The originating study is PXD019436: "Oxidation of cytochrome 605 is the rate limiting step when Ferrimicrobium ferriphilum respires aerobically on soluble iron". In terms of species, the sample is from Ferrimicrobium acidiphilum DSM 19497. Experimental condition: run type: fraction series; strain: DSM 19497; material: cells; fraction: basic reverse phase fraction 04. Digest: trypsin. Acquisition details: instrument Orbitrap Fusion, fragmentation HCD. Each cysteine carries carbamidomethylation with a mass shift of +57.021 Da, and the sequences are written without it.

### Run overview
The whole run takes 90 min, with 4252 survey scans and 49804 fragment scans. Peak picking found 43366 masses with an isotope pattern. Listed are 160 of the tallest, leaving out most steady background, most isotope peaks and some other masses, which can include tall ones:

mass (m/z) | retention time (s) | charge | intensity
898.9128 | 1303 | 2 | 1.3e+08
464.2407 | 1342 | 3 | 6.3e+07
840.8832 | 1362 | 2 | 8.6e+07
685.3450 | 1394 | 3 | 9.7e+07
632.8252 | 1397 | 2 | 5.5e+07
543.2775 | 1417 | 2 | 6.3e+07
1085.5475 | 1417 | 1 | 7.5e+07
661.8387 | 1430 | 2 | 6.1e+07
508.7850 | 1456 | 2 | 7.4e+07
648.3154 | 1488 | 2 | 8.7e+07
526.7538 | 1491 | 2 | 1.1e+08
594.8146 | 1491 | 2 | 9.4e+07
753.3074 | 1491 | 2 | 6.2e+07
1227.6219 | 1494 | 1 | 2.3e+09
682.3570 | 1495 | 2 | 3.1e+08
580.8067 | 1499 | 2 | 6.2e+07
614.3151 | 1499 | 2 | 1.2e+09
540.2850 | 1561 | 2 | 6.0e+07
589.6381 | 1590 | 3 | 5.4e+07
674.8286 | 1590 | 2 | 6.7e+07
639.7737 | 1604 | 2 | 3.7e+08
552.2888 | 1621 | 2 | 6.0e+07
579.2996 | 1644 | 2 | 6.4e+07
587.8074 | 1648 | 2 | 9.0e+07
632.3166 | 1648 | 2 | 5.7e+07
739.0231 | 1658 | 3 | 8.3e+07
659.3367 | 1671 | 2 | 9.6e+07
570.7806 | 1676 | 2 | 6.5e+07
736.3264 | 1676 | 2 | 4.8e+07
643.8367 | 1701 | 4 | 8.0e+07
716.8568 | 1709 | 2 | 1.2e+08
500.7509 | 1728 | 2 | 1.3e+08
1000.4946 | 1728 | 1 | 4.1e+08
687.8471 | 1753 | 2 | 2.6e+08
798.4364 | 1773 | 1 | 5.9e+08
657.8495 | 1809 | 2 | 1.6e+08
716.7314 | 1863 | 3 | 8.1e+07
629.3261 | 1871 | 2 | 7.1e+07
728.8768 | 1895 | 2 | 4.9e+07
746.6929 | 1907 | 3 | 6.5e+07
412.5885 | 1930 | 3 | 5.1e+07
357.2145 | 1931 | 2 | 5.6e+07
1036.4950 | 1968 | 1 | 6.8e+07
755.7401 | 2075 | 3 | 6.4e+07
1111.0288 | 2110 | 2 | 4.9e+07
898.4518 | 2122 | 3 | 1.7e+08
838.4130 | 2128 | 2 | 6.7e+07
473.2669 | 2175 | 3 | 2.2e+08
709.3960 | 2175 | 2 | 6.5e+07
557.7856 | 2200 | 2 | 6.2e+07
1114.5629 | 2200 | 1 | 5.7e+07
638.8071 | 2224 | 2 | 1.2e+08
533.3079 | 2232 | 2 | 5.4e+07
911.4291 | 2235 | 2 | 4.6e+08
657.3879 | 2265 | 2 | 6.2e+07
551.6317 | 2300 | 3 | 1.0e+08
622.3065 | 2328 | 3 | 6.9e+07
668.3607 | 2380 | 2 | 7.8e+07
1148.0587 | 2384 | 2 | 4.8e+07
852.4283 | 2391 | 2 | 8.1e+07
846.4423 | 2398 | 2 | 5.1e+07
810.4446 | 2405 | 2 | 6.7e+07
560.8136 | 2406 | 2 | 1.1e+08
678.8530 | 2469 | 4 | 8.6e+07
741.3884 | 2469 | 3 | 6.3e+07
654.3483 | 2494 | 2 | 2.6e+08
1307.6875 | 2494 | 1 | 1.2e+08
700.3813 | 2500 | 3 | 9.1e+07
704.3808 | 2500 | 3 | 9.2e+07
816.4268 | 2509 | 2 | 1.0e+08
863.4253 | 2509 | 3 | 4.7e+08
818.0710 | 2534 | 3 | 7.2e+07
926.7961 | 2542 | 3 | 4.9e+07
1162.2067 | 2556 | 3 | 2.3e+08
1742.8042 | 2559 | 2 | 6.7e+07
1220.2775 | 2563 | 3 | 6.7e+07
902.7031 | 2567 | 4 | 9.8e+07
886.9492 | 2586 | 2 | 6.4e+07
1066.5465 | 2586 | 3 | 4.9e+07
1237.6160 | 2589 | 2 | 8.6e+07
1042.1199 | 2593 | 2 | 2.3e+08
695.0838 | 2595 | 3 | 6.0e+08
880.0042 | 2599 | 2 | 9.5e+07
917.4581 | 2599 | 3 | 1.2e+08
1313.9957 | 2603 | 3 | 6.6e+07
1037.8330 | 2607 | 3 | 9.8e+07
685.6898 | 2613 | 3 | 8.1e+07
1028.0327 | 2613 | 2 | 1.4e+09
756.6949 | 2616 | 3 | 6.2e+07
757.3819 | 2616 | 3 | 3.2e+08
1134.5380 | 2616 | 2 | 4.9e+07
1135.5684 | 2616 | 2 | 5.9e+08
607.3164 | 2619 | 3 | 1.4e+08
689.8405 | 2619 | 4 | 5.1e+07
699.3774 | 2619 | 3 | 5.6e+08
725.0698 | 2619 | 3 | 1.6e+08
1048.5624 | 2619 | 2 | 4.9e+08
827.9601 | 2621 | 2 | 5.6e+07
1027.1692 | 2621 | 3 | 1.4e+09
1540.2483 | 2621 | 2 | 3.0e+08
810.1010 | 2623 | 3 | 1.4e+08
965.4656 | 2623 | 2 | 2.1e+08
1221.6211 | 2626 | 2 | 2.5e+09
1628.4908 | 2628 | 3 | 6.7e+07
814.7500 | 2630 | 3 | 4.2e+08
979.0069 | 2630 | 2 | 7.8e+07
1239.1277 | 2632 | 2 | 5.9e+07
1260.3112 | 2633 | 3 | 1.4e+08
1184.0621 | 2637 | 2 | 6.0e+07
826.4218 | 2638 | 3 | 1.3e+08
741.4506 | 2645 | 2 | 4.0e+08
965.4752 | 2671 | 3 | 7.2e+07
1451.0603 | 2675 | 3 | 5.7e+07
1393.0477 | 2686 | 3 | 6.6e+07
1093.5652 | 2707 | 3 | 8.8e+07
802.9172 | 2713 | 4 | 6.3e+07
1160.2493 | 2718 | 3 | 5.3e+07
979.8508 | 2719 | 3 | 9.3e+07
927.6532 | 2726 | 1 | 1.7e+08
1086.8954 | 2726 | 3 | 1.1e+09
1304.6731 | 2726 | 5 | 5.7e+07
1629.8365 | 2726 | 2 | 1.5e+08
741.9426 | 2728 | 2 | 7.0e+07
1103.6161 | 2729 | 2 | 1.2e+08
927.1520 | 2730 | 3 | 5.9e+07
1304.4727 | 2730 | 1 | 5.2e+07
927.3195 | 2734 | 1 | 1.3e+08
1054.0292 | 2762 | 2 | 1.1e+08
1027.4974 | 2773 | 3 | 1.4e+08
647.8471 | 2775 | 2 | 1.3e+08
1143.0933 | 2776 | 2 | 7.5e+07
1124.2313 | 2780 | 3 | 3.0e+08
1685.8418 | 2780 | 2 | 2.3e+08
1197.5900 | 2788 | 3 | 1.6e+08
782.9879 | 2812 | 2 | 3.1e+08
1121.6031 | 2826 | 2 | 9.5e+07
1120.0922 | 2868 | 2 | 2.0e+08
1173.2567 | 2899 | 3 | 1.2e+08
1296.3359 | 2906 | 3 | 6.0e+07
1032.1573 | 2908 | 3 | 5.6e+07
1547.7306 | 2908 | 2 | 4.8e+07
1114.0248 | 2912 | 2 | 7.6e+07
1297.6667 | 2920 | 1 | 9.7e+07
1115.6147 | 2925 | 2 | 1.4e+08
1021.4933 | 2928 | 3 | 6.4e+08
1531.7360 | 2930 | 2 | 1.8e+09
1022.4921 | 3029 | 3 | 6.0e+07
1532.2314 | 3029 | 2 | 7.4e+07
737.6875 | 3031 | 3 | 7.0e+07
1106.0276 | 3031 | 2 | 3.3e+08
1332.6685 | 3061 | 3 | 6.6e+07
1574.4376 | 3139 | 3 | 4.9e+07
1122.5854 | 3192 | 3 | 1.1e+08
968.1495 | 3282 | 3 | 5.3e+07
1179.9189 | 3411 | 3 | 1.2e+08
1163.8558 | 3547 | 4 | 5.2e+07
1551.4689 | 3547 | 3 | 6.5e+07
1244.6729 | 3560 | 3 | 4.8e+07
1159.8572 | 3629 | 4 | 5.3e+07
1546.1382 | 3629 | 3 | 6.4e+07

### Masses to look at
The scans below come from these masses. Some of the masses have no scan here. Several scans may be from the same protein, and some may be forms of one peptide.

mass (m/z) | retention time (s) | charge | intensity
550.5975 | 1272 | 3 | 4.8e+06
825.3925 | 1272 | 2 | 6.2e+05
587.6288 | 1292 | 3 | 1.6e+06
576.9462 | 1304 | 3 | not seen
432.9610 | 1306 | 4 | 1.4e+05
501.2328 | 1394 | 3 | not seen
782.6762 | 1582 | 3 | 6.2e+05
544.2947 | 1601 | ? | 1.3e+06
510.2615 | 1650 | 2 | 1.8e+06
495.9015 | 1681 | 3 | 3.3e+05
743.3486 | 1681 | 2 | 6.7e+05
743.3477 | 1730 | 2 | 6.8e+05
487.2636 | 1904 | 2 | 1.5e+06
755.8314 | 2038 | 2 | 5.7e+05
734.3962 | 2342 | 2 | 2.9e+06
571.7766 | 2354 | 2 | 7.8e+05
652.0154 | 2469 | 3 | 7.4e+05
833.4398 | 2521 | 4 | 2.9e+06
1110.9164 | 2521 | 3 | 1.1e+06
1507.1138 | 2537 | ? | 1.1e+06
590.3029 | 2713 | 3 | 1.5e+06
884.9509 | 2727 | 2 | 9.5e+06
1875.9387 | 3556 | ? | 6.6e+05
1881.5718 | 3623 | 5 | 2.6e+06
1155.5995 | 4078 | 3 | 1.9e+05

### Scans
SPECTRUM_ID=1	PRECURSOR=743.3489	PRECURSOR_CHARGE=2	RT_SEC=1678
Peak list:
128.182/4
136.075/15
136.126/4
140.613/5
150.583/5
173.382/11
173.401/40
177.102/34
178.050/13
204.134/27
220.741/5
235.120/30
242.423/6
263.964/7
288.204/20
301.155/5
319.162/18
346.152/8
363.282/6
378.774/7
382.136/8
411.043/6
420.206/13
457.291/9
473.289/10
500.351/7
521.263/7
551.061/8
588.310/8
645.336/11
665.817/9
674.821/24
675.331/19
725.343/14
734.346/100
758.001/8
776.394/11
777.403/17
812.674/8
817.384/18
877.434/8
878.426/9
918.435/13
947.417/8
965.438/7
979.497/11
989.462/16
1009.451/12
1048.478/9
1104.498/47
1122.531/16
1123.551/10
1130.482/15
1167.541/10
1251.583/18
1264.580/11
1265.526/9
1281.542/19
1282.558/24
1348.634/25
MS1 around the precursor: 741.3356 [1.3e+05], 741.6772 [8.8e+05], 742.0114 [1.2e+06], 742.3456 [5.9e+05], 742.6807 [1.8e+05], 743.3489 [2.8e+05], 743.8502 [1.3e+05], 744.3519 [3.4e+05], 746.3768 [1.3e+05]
Assigned peaks:
ion	m/z
prec-H2O 2+	734.346
b2	235.120
y2	204.134
y12	1348.634
y12 2+	674.821
b11	1282.558
y3	319.162
y11	1251.583
y10	1122.531
y4	420.206
y9	1009.451
b10	1167.541
y12-H2O 2+	665.817
b11-NH3	1265.526
y8	878.426
b9-H2O	1048.478
b3-H2O	346.152
b8-H2O	947.417
y5	521.263
b8	965.438
Candidate peptides: {"HPELMDEITTN[Deamidated]GK": 0.99}
Protein: ATP synthase subunit alpha (atpA, A0A0D8FX63)

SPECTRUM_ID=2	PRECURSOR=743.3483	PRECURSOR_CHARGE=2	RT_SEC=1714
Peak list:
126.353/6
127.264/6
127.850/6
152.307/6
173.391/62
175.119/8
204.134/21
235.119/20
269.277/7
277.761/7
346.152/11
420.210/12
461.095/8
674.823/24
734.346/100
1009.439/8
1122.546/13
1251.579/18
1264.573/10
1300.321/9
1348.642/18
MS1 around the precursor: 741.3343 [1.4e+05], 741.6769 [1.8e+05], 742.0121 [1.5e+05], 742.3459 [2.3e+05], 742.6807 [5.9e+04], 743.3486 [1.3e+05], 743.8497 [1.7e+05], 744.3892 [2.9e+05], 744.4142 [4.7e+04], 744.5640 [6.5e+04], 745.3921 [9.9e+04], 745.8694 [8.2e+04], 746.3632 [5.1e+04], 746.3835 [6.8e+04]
The same precursor as scan 1. Recurring here: scan 1's b2, y2, y4, y9, y10, y11, y12 and y12 2+.
Assigned peaks:
ion	m/z
prec-H2O 2+	734.346
y12 2+	674.823
y2	204.134
b2	235.119
y11	1251.579
y12	1348.642
y10	1122.546
y4	420.210
b3-H2O	346.152
b11-H2O	1264.573
y9	1009.439
Candidate peptides: {"HPELMDEITTN[Deamidated]GK": 0.95}
Protein: ATP synthase subunit alpha (atpA, A0A0D8FX63)

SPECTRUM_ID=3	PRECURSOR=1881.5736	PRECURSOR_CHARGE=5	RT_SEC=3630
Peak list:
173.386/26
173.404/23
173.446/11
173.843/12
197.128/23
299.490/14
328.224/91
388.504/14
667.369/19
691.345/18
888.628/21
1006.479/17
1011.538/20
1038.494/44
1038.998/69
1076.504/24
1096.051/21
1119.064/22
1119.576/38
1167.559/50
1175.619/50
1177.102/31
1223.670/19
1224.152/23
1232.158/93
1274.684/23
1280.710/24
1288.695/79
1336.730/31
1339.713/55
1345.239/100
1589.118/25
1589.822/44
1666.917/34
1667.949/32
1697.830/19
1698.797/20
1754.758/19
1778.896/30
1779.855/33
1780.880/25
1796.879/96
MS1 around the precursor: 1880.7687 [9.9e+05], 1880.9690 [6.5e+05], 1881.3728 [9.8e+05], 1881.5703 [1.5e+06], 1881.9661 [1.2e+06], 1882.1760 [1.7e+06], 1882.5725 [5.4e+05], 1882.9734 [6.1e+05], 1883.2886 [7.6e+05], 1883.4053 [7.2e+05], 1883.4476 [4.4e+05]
Assigned peaks: none
Candidate peptides: no reliable match

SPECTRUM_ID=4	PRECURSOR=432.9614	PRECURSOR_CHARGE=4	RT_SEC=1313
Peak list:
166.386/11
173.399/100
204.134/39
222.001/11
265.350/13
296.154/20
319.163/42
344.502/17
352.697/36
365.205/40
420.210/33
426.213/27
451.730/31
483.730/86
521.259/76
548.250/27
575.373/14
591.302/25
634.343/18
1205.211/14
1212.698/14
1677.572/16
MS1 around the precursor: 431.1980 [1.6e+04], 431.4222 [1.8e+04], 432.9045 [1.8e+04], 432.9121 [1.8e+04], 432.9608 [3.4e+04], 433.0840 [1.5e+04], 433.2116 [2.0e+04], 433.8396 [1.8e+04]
Against scan 1, the neutral mass is about 243.13 Da heavier. Shared peaks include that scan's y2, y3, y4 and y5.
Assigned peaks:
ion	m/z
b8 2+	483.730
y5	521.259
y3	319.163
b3	365.205
y2	204.134
b6 2+	352.697
y4	420.210
b9 2+	548.250
b7 2+	426.213
b5	591.302
b5 2+	296.154
y6	634.343
Candidate peptides: {"ARHPELM[Oxidation]DEITTN[Deamidated]GK": 0.99}
Protein: ATP synthase subunit alpha (atpA, A0A0D8FX63)

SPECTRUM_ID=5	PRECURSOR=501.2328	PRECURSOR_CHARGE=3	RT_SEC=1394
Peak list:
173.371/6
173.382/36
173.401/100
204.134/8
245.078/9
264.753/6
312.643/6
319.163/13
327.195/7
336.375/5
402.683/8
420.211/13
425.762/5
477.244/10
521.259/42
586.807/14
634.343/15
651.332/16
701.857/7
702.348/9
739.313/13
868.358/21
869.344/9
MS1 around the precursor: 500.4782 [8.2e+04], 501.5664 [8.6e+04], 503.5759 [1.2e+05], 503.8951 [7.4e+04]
Compared with scan 1, the neutral mass is about 15.99 Da heavier. Shared peaks include that scan's y2, y3, y4 and y5.
Assigned peaks:
ion	m/z
y5	521.259
b7	868.358
y6	634.343
y4	420.211
y3	319.163
b6	739.313
b4	477.244
y2	204.134
b5 2+	312.643
Candidate peptides: {"HPELM[Oxidation]DEITTN[Deamidated]GK": 0.98}
Protein: ATP synthase subunit alpha (atpA, A0A0D8FX63)

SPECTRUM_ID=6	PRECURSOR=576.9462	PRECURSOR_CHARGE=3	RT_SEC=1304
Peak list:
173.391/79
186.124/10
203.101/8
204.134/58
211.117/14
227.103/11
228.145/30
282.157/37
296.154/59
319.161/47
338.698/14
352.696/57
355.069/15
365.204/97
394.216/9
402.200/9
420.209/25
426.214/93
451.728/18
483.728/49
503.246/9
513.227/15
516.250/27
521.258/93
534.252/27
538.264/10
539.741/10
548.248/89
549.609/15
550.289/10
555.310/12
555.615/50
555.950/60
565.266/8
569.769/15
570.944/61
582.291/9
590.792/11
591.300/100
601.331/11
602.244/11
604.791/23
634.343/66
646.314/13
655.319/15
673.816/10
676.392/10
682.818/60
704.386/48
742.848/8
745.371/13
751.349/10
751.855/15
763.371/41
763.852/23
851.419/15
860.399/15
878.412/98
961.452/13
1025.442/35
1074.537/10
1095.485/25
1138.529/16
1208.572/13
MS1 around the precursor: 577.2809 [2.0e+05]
Same neutral mass as scan 4, at another charge and at about the same time. Recurring here: that scan's b7 2+, b8 2+, b9 2+, y2, y3, y4, y5 and y6.
Assigned peaks:
ion	m/z
b5	591.300
y8	878.412
b3	365.204
y5	521.258
b7 2+	426.214
b9 2+	548.248
y6	634.343
prec-H2O 3+	570.944
y12 2+	682.818
prec-CH4SO 3+ isotope	555.950
b5 2+	296.154
y2	204.134
b6 2+	352.696
prec-CH4SO 3+	555.615
b8 2+	483.728
b6	704.386
y3	319.161
y9	1025.442
b2	228.145
y4	420.209
b9	1095.485
b10 2+	604.791
y10	1138.529
b7	851.419
b11 2+	655.319
y10 2+	569.769
y9 2+	513.227
y8-H2O	860.399
y13 2+ isotope	751.855
b2-NH3	211.117
y9-CH4SO	961.452
b11-H2O 2+	646.314
b10	1208.572
y7-H2O	745.371
PE internal	227.103
y10-CH4SO	1074.537
y12-H2O 2+	673.816
a6	676.392
y13 2+	751.349
y2-H2O	186.124
b9-NH3 2+	539.741
y5-H2O	503.246
y4-H2O	402.200
TT internal	203.101
Candidate peptides: {"ARHPELM[Oxidation]DEITTN[Deamidated]GK": 0.99}
Protein: ATP synthase subunit alpha (atpA, A0A0D8FX63)

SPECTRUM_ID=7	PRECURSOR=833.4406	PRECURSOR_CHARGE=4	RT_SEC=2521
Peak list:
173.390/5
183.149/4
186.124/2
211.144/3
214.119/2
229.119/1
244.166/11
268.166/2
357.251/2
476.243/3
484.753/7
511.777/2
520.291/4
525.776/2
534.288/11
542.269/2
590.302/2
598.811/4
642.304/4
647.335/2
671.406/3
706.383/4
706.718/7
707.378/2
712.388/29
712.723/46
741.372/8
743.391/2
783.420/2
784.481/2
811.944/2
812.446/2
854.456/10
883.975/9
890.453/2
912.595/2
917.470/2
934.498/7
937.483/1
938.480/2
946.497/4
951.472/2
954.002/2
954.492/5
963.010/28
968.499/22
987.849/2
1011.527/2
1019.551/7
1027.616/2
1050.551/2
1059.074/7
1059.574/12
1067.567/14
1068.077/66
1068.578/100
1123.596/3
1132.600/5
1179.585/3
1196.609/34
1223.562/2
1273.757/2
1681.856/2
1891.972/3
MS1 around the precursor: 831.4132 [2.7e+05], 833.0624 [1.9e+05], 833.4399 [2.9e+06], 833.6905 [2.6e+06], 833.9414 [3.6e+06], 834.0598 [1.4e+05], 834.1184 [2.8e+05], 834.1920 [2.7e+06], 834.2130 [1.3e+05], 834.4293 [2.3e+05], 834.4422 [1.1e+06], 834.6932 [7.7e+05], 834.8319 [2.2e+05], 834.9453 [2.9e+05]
Assigned peaks:
ion	m/z
y21 2+ isotope	1068.578
y21 2+	1068.077
y21 3+ isotope	712.723
b11	1196.609
y21 3+	712.388
y19 2+	963.010
b9	968.499
b10	1067.567
y21-NH3 2+	1059.574
b10 2+	534.288
y2	244.166
b8	854.456
y17 2+	883.975
b7	741.372
y21-H2O 2+	1059.074
y18 2+	934.498
b9 2+	484.753
y20 2+	1019.551
y22 2+	1132.600
y19-NH3 2+	954.492
b6	642.304
PL-CO internal	183.149
b11 2+	598.811
y22-H2O 2+	1123.596
PL internal	211.144
b9-NH3 2+	476.243
y7	671.406
b11-NH3	1179.585
y10	1027.616
y15 2+ isotope	812.446
b10-NH3	1050.551
y19-H2O 2+	954.002
y3	357.251
b10-NH3 2+	525.776
b12 2+	647.335
y12	1273.757
NV internal	214.119
y9	912.595
y15 2+	811.944
NV-CO internal	186.124
PLG internal	268.166
b9-NH3	951.472
b11-NH3 2+	590.302
VE internal	229.119
Candidate peptides: {"GQYGHVVINVEPLGTGSGYEFVDKITGGVIPK": 0.99}
Protein: Elongation factor G (fusA2, A0A0D8FXL9)

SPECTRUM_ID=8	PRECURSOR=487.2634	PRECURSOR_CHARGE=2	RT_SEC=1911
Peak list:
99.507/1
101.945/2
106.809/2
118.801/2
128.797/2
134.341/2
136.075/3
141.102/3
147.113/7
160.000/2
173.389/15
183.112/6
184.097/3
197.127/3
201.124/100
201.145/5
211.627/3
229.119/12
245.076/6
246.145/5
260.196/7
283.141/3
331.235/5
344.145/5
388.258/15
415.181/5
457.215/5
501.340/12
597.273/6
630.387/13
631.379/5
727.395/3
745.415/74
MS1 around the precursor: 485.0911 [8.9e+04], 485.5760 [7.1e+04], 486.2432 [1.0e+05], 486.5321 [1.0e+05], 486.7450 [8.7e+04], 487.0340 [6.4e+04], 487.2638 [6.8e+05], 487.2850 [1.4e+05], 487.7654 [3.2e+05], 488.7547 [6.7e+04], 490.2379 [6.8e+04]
Assigned peaks:
ion	m/z
a2	201.124
y7	745.415
y4	388.258
y6	630.387
b2	229.119
y5	501.340
y1	147.113
y2	260.196
DE internal	245.076
y3	331.235
b3	344.145
DELG internal	415.181
y7-H2O	727.395
Candidate peptides: {"DLDELGAIK": 0.99}
Protein: Arginine repressor (argR, A0A0D8FPX9)

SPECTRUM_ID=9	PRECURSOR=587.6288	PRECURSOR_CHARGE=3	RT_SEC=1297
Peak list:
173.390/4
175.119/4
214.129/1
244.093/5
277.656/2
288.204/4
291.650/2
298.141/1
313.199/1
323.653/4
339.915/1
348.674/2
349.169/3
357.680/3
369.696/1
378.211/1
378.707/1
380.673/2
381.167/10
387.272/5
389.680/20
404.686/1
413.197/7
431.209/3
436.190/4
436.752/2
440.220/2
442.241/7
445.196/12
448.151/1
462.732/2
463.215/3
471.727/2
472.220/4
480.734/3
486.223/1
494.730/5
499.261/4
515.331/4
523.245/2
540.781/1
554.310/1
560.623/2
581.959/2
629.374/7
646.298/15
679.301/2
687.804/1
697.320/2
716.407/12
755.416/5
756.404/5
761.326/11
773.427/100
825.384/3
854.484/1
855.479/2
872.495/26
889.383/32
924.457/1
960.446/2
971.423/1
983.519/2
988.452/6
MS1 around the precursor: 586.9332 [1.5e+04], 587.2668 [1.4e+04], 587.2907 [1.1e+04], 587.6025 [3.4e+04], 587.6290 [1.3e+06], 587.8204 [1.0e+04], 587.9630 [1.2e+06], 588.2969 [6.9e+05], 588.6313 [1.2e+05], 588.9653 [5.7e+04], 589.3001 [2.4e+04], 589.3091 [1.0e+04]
Assigned peaks:
ion	m/z
y7	773.427
b8	889.383
y8	872.495
b6	646.298
y6	716.407
b8 2+	445.196
b7	761.326
b7 2+	381.167
b4	442.241
y5	629.374
b9	988.452
y7-NH3	756.404
DQ internal	244.093
y3	387.272
b9 2+	494.730
y7-H2O	755.416
y1	175.119
b5	499.261
b8-H2O 2+	436.190
y2	288.204
y4	515.331
b6 2+	323.653
b8-CH4SO	825.384
prec-NH3 3+	581.959
y8 2+	436.752
y9-NH3	983.519
b13-NH3 2+	679.301
b10 2+	523.245
b13 2+	687.804
b3	313.199
y7-H2O 2+	378.211
b2	214.129
GM[Oxidation]DQ internal	448.151
y7-NH3 2+	378.707
b9-CH4SO	924.457
b9-NH3	971.423
y8-H2O	854.484
Candidate peptides: {"GRVEGM[Oxidation]DQVGSNQVIR": 0.99}
Protein: Elongation factor G (fusA2, A0A0D8FXL9)

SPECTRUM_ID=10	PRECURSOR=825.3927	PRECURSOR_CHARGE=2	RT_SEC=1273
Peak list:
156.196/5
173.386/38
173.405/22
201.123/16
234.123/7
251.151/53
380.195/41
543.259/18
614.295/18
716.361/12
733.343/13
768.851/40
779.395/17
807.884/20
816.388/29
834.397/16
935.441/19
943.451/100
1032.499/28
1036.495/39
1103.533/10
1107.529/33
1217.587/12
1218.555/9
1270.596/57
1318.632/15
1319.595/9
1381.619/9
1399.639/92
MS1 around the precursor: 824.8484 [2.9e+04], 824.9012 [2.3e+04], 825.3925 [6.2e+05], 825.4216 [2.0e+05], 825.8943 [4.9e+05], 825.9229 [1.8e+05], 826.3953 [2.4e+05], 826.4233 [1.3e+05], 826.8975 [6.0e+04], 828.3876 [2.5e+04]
Assigned peaks:
ion	m/z
y13	1399.639
y12	1270.596
b2	251.151
b3	380.195
y14 2+	768.851
y10	1036.495
y11	1107.529
b7	816.388
y9	935.441
b4	543.259
b5	614.295
y8	834.397
y7	733.343
y13-H2O	1381.619
Candidate peptides: {"LHEYATTTSGEEVGR": 0.99}
Protein: ATP synthase subunit alpha (atpA, A0A0D8FX63)

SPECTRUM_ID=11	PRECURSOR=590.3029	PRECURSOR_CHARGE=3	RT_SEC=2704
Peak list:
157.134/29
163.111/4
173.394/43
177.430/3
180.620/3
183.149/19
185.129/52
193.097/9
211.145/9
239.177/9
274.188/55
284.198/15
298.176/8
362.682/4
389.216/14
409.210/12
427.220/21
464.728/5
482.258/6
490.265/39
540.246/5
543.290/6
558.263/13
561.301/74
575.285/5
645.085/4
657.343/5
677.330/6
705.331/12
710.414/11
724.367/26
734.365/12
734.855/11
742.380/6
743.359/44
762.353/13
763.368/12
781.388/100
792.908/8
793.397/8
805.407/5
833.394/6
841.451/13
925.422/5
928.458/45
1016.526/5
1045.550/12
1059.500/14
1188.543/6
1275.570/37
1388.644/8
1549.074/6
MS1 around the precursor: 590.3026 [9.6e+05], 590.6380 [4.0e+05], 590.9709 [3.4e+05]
Assigned peaks:
ion	m/z
y7	781.388
y5	561.301
y2	274.188
b2	185.129
y8	928.458
y13 2+	743.359
y4	490.265
y11	1275.570
a2	157.134
y6	724.367
PLSE internal	427.220
PL-CO internal	183.149
b3	284.198
y3	389.216
y9	1059.500
PLSEM internal	558.263
b8	841.451
PLSEMF internal	705.331
y7-H2O	763.368
b10	1045.550
b7	710.414
y13-NH3 2+	734.855
PL internal	211.145
PLS internal	298.176
y12	1388.644
y10	1188.543
y5-H2O	543.290
y8 2+	464.728
y6 2+	362.682
Candidate peptides: {"ALVPLSEMFGYATDVR": 0.99}
Protein: Elongation factor G (fusA2, A0A0D8FXL9)

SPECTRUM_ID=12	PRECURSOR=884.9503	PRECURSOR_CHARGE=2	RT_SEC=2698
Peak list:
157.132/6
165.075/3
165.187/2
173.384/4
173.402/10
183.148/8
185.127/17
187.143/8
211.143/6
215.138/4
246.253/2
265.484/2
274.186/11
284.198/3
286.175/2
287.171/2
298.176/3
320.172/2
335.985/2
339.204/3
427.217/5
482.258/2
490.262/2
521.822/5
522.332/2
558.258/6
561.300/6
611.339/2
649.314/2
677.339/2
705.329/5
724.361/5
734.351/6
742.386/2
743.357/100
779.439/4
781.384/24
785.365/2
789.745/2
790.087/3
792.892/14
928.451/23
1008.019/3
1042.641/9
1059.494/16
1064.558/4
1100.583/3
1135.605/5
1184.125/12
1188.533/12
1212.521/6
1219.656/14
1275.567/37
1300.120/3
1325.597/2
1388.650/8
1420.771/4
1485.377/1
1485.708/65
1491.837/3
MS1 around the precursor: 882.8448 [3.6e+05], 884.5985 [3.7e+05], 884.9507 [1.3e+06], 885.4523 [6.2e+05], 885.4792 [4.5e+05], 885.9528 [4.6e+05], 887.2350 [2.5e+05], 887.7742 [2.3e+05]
Same neutral mass as scan 11, at another charge and at about the same time. Recurring here: that scan's y6, y7, y8, y9, y10, y11, y12 and y13 2+.
Assigned peaks:
ion	m/z
y13 2+	743.357
y13	1485.708
y11	1275.567
y7	781.384
y8	928.451
b2	185.127
y9	1059.494
y14 2+	792.892
y10	1188.533
y2	274.186
y12	1388.650
PL-CO internal	183.148
y13-H2O 2+	734.351
a2	157.132
y5	561.300
PLSEM internal	558.258
PL internal	211.143
PLSEMF internal	705.329
PLSE internal	427.217
y6	724.361
b3	284.198
PLS internal	298.176
y4	490.262
Candidate peptides: {"ALVPLSEMFGYATDVR": 0.99}
Protein: Elongation factor G (fusA2, A0A0D8FXL9)

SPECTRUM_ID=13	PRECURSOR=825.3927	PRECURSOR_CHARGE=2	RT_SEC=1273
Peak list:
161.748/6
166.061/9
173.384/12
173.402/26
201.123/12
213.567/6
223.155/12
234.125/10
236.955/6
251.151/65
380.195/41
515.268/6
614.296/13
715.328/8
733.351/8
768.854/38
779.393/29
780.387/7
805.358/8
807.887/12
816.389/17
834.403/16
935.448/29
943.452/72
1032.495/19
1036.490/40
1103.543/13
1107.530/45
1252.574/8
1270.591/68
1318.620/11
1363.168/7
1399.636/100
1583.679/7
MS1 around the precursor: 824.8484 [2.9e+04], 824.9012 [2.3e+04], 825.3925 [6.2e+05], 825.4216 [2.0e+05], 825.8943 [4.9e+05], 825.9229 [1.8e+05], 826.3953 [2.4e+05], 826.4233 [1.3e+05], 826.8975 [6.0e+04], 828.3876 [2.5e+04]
Same precursor as scan 10 and at about the same time. Recurring here: that scan's y7, y8, y9, y10, y11, y12, y13 and y14 2+.
Assigned peaks:
ion	m/z
y13	1399.636
y12	1270.591
b2	251.151
y11	1107.530
b3	380.195
y10	1036.490
y14 2+	768.854
y9	935.448
b7	816.389
y8	834.403
b5	614.296
a2	223.155
y12-H2O	1252.574
y7	733.351
Candidate peptides: {"LHEYATTTSGEEVGR": 0.99}
Protein: ATP synthase subunit alpha (atpA, A0A0D8FX63)

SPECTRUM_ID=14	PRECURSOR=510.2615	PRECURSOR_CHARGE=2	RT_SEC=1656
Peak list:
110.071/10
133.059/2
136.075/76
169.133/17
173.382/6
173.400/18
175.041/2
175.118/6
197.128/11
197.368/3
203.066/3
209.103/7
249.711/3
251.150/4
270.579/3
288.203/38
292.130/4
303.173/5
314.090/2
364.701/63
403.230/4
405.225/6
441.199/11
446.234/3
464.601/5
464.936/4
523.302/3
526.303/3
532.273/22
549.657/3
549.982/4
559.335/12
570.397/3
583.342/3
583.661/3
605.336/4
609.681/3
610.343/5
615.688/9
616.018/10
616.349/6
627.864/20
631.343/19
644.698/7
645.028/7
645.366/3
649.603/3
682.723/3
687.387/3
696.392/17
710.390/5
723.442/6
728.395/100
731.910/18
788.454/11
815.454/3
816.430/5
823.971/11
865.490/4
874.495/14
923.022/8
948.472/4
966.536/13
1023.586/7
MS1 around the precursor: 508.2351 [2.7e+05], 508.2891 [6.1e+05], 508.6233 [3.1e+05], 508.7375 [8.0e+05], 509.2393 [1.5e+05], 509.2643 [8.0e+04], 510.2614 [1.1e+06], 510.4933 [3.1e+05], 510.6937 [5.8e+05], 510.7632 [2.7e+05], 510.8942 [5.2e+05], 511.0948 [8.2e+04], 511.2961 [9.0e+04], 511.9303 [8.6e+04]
Assigned peaks:
ion	m/z
y6	728.395
imm. Y	136.075
y6 2+	364.701
y2	288.203
y4	532.273
y5	631.343
PV-CO internal	169.133
PV internal	197.128
PVED internal	441.199
y1	175.118
y6-H2O	710.390
b3	292.130
y8	948.472
y3	403.230
y7 2+	446.234
Candidate peptides: {"AGYPVEDLR": 0.99}
Protein: Elongation factor G (fusA2, A0A0D8FXL9)

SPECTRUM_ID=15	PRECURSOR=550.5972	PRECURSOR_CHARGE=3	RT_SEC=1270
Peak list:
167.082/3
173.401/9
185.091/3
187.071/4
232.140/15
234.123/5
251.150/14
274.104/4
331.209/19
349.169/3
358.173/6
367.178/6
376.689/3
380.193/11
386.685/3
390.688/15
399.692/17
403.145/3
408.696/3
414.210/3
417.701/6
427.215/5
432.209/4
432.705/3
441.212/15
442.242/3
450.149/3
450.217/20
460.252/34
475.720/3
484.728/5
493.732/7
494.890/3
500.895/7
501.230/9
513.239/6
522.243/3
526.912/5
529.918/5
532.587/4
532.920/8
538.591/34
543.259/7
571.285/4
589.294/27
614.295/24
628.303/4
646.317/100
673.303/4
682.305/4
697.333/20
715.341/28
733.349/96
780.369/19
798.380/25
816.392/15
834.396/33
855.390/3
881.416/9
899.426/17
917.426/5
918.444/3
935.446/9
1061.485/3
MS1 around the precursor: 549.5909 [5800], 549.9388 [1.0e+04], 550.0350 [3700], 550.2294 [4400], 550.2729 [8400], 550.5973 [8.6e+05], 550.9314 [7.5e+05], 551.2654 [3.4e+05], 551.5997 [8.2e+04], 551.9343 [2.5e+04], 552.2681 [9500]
The same neutral mass as scan 10, at another charge and at about the same time. The peaks in common include scan 10's b2, b3, b4, b5, b7, y7, y8 and y9.
Assigned peaks:
ion	m/z
y6	646.317
y7	733.349
y4	460.252
y8	834.396
b6	715.341
y5	589.294
b7-H2O	798.380
b5	614.295
b6-H2O	697.333
b8-H2O 2+	450.217
y3	331.209
b8-H2O	899.426
b7-H2O 2+	399.692
y2	232.140
b7	816.392
b2	251.150
b3	380.193
y9	935.446
b4	543.259
b9-H2O 2+	493.732
b6 2+	358.173
y7 2+	367.178
y8 2+	417.701
GE internal	187.071
y5-H2O	571.285
y6-H2O	628.303
SGE internal	274.104
b10	1061.485
b7 2+	408.696
SGEE internal	403.145
b6-H2O 2+	349.169
b10-H2O 2+	522.243
y4-H2O	442.242
Candidate peptides: {"LHEYATTTSGEEVGR": 0.99}
Protein: ATP synthase subunit alpha (atpA, A0A0D8FX63)

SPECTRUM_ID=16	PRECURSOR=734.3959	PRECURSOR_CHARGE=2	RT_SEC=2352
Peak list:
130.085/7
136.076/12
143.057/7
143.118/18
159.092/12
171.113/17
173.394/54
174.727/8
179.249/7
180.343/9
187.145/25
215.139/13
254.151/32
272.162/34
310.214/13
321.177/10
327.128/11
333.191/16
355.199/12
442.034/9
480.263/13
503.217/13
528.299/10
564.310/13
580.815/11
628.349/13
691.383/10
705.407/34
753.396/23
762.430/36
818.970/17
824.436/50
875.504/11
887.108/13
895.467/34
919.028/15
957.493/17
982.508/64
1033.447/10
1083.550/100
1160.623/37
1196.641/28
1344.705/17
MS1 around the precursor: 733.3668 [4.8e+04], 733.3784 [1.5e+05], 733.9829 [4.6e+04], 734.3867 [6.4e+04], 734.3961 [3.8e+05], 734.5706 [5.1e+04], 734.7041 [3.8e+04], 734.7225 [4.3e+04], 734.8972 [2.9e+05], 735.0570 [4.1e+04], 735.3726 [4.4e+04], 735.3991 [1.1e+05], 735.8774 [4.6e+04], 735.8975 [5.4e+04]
Assigned peaks:
ion	m/z
y10	1083.550
y9	982.508
y7	824.436
y8	895.467
b3	272.162
b3-H2O	254.151
y11	1196.641
IT-CO internal	187.145
y6	753.396
a2	143.118
b2	171.113
y2	333.191
IT internal	215.139
y3	480.263
imm. W	159.092
y1-NH3	130.085
Candidate peptides: {"GITITSAATTAFWK": 0.99}
Protein: Elongation factor G (fusA2, A0A0D8FXL9)

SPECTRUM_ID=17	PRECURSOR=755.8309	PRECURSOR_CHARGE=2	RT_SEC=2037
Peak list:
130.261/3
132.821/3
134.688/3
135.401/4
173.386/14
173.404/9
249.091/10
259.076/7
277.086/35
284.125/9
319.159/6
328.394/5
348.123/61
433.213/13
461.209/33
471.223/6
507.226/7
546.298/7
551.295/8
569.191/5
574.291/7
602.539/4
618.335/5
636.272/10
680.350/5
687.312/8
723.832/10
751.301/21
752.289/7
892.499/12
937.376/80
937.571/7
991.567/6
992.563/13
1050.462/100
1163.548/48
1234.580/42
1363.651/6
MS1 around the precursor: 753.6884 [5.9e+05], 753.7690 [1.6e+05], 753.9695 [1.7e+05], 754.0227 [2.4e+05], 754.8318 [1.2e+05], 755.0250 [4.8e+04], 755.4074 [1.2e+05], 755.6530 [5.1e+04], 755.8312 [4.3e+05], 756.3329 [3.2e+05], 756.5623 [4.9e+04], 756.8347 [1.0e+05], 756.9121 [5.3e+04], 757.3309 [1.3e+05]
Assigned peaks:
ion	m/z
y9	1050.462
y8	937.376
b3	348.123
y10	1163.548
y11	1234.580
b2	277.086
b4	461.209
y7	751.301
a4	433.213
a2	249.091
prec-CH4SO 2+	723.832
y6	636.272
b3-CH4SO	284.125
y5	507.226
b2-H2O	259.076
b5	574.291
a5	546.298
y3	319.159
Candidate peptides: {"M[Oxidation]EAIIWDEGMGDK": 0.99}
Protein: Elongation factor G (fusA2, A0A0D8FXL9)

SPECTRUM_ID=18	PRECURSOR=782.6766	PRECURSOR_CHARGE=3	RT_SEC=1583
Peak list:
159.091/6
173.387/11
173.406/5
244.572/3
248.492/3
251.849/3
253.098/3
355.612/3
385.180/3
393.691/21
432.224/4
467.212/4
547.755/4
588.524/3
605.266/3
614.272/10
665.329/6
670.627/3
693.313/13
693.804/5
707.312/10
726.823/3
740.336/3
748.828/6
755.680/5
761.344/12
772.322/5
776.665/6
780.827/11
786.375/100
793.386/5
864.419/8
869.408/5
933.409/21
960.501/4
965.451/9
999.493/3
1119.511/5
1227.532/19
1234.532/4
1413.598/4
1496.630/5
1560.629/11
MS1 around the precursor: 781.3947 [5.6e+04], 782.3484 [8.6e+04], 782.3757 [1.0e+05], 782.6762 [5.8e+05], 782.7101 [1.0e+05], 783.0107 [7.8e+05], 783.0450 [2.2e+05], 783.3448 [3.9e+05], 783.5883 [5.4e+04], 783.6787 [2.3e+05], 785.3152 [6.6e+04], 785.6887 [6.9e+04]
Assigned peaks:
ion	m/z
y6	786.375
y6 2+	393.691
y7	933.409
b12	1227.532
prec-CH4SO 3+	761.344
b14	1560.629
b14 2+	780.827
b12 2+	614.272
b13 2+	707.312
b10	965.451
b9	864.419
imm. W	159.091
prec-H2O 3+	776.665
b6	665.329
b8	793.386
y7-CH4SO	869.408
y9	1234.532
y3	432.224
b13	1413.598
y7 2+	467.212
b11-H2O 2+	547.755
b12-H2O 2+	605.266
y6-NH3 2+	385.180
Candidate peptides: {"IGEVHEGAATM[Oxidation]DWM[Oxidation]PQEQER": 0.90}
Protein: Elongation factor G (fusA2, A0A0D8FXL9)

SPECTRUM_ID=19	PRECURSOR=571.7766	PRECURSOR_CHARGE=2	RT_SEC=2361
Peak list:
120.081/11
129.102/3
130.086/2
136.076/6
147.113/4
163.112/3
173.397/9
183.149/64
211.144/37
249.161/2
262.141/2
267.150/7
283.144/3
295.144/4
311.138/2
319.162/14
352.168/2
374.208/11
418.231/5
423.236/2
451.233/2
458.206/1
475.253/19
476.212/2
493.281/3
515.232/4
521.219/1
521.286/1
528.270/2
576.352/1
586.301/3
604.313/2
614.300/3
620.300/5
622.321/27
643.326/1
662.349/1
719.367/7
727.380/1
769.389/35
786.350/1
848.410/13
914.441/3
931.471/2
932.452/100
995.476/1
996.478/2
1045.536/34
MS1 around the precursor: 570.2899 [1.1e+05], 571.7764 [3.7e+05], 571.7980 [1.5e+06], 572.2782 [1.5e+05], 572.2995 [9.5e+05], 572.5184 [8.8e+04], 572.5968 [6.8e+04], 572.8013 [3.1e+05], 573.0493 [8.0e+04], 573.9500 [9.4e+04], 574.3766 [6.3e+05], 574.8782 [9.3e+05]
Assigned peaks:
ion	m/z
b5	622.321
y6	848.410
imm. F	120.081
y5	719.367
a2	267.150
y4	620.300
b2	295.144
b5-H2O	604.313
y7 isotope	996.478
y7	995.476
y3	521.219
Candidate peptides: {"FFEVVCWR": 0.98}
Protein: Single-stranded DNA-binding protein (ssb, A0A0D8FW67)

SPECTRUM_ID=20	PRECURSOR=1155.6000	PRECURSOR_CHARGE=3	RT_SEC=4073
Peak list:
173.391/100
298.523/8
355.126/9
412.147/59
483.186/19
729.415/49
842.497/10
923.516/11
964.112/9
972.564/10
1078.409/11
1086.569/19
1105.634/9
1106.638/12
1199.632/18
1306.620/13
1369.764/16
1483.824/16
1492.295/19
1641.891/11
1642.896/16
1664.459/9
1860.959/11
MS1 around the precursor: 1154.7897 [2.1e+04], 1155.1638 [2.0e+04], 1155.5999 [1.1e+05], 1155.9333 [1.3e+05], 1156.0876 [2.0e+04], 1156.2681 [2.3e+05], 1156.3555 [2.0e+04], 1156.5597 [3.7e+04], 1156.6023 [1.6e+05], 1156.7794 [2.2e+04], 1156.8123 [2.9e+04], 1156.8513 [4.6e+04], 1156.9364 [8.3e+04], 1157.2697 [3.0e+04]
Assigned peaks:
ion	m/z
b4	412.147
y7	729.415
y10	1086.569
b5	483.186
y11	1199.632
y14	1483.824
y16 isotope	1642.896
y13	1369.764
b13	1306.620
y16	1641.891
y8	842.497
b3	355.126
Candidate peptides: {"[Gln->pyro-Glu]-QDQGAPLSVAEQVVSIFAGTNGLLDELPVADVTK": 0.90}
Protein: ATP synthase subunit alpha (atpA, A0A0D8FX63)

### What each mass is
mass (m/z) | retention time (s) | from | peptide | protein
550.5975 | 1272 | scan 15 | LHEYATTTSGEEVGR | atpA
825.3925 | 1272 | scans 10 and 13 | LHEYATTTSGEEVGR | atpA
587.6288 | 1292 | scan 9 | GRVEGM[Oxidation]DQVGSNQVIR | fusA2
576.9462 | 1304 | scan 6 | ARHPELM[Oxidation]DEITTN[Deamidated]GK | atpA
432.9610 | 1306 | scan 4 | ARHPELM[Oxidation]DEITTN[Deamidated]GK | atpA
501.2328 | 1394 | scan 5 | HPELM[Oxidation]DEITTN[Deamidated]GK | atpA
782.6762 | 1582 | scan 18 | IGEVHEGAATM[Oxidation]DWM[Oxidation]PQEQER | fusA2
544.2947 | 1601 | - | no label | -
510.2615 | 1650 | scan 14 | AGYPVEDLR | fusA2
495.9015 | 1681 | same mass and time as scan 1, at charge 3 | HPELMDEITTN[Deamidated]GK | atpA
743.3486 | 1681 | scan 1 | HPELMDEITTN[Deamidated]GK | atpA
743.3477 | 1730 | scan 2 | HPELMDEITTN[Deamidated]GK | atpA
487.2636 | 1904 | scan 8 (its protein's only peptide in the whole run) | DLDELGAIK | argR (rests on one peptide)
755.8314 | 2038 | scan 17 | M[Oxidation]EAIIWDEGMGDK | fusA2
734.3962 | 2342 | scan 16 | GITITSAATTAFWK | fusA2
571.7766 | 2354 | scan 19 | FFEVVCWR | ssb
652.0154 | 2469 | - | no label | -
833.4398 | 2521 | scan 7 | GQYGHVVINVEPLGTGSGYEFVDKITGGVIPK | fusA2
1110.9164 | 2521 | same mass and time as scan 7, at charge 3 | GQYGHVVINVEPLGTGSGYEFVDKITGGVIPK | fusA2
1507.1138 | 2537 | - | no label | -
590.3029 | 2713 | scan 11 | ALVPLSEMFGYATDVR | fusA2
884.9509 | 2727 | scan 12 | ALVPLSEMFGYATDVR | fusA2
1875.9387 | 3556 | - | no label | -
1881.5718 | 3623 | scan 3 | no label | -
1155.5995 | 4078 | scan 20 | [Gln->pyro-Glu]-QDQGAPLSVAEQVVSIFAGTNGLLDELPVADVTK | atpA

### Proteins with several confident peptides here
- Scans 1, 2, 4, 5, 6, 10, 13, 15 and 20: 4 peptides of ATP synthase subunit alpha (atpA, A0A0D8FX63). These scans cover residues 20-34, 426-459 and 470-484 of its 508 residues.
- Scans 7, 9, 11, 12, 14, 16, 17 and 18: 7 peptides of Elongation factor G (fusA2, A0A0D8FXL9). These scans cover residues 42-75, 183-195, 506-537, 557-565 and 630-661 of its 695 residues.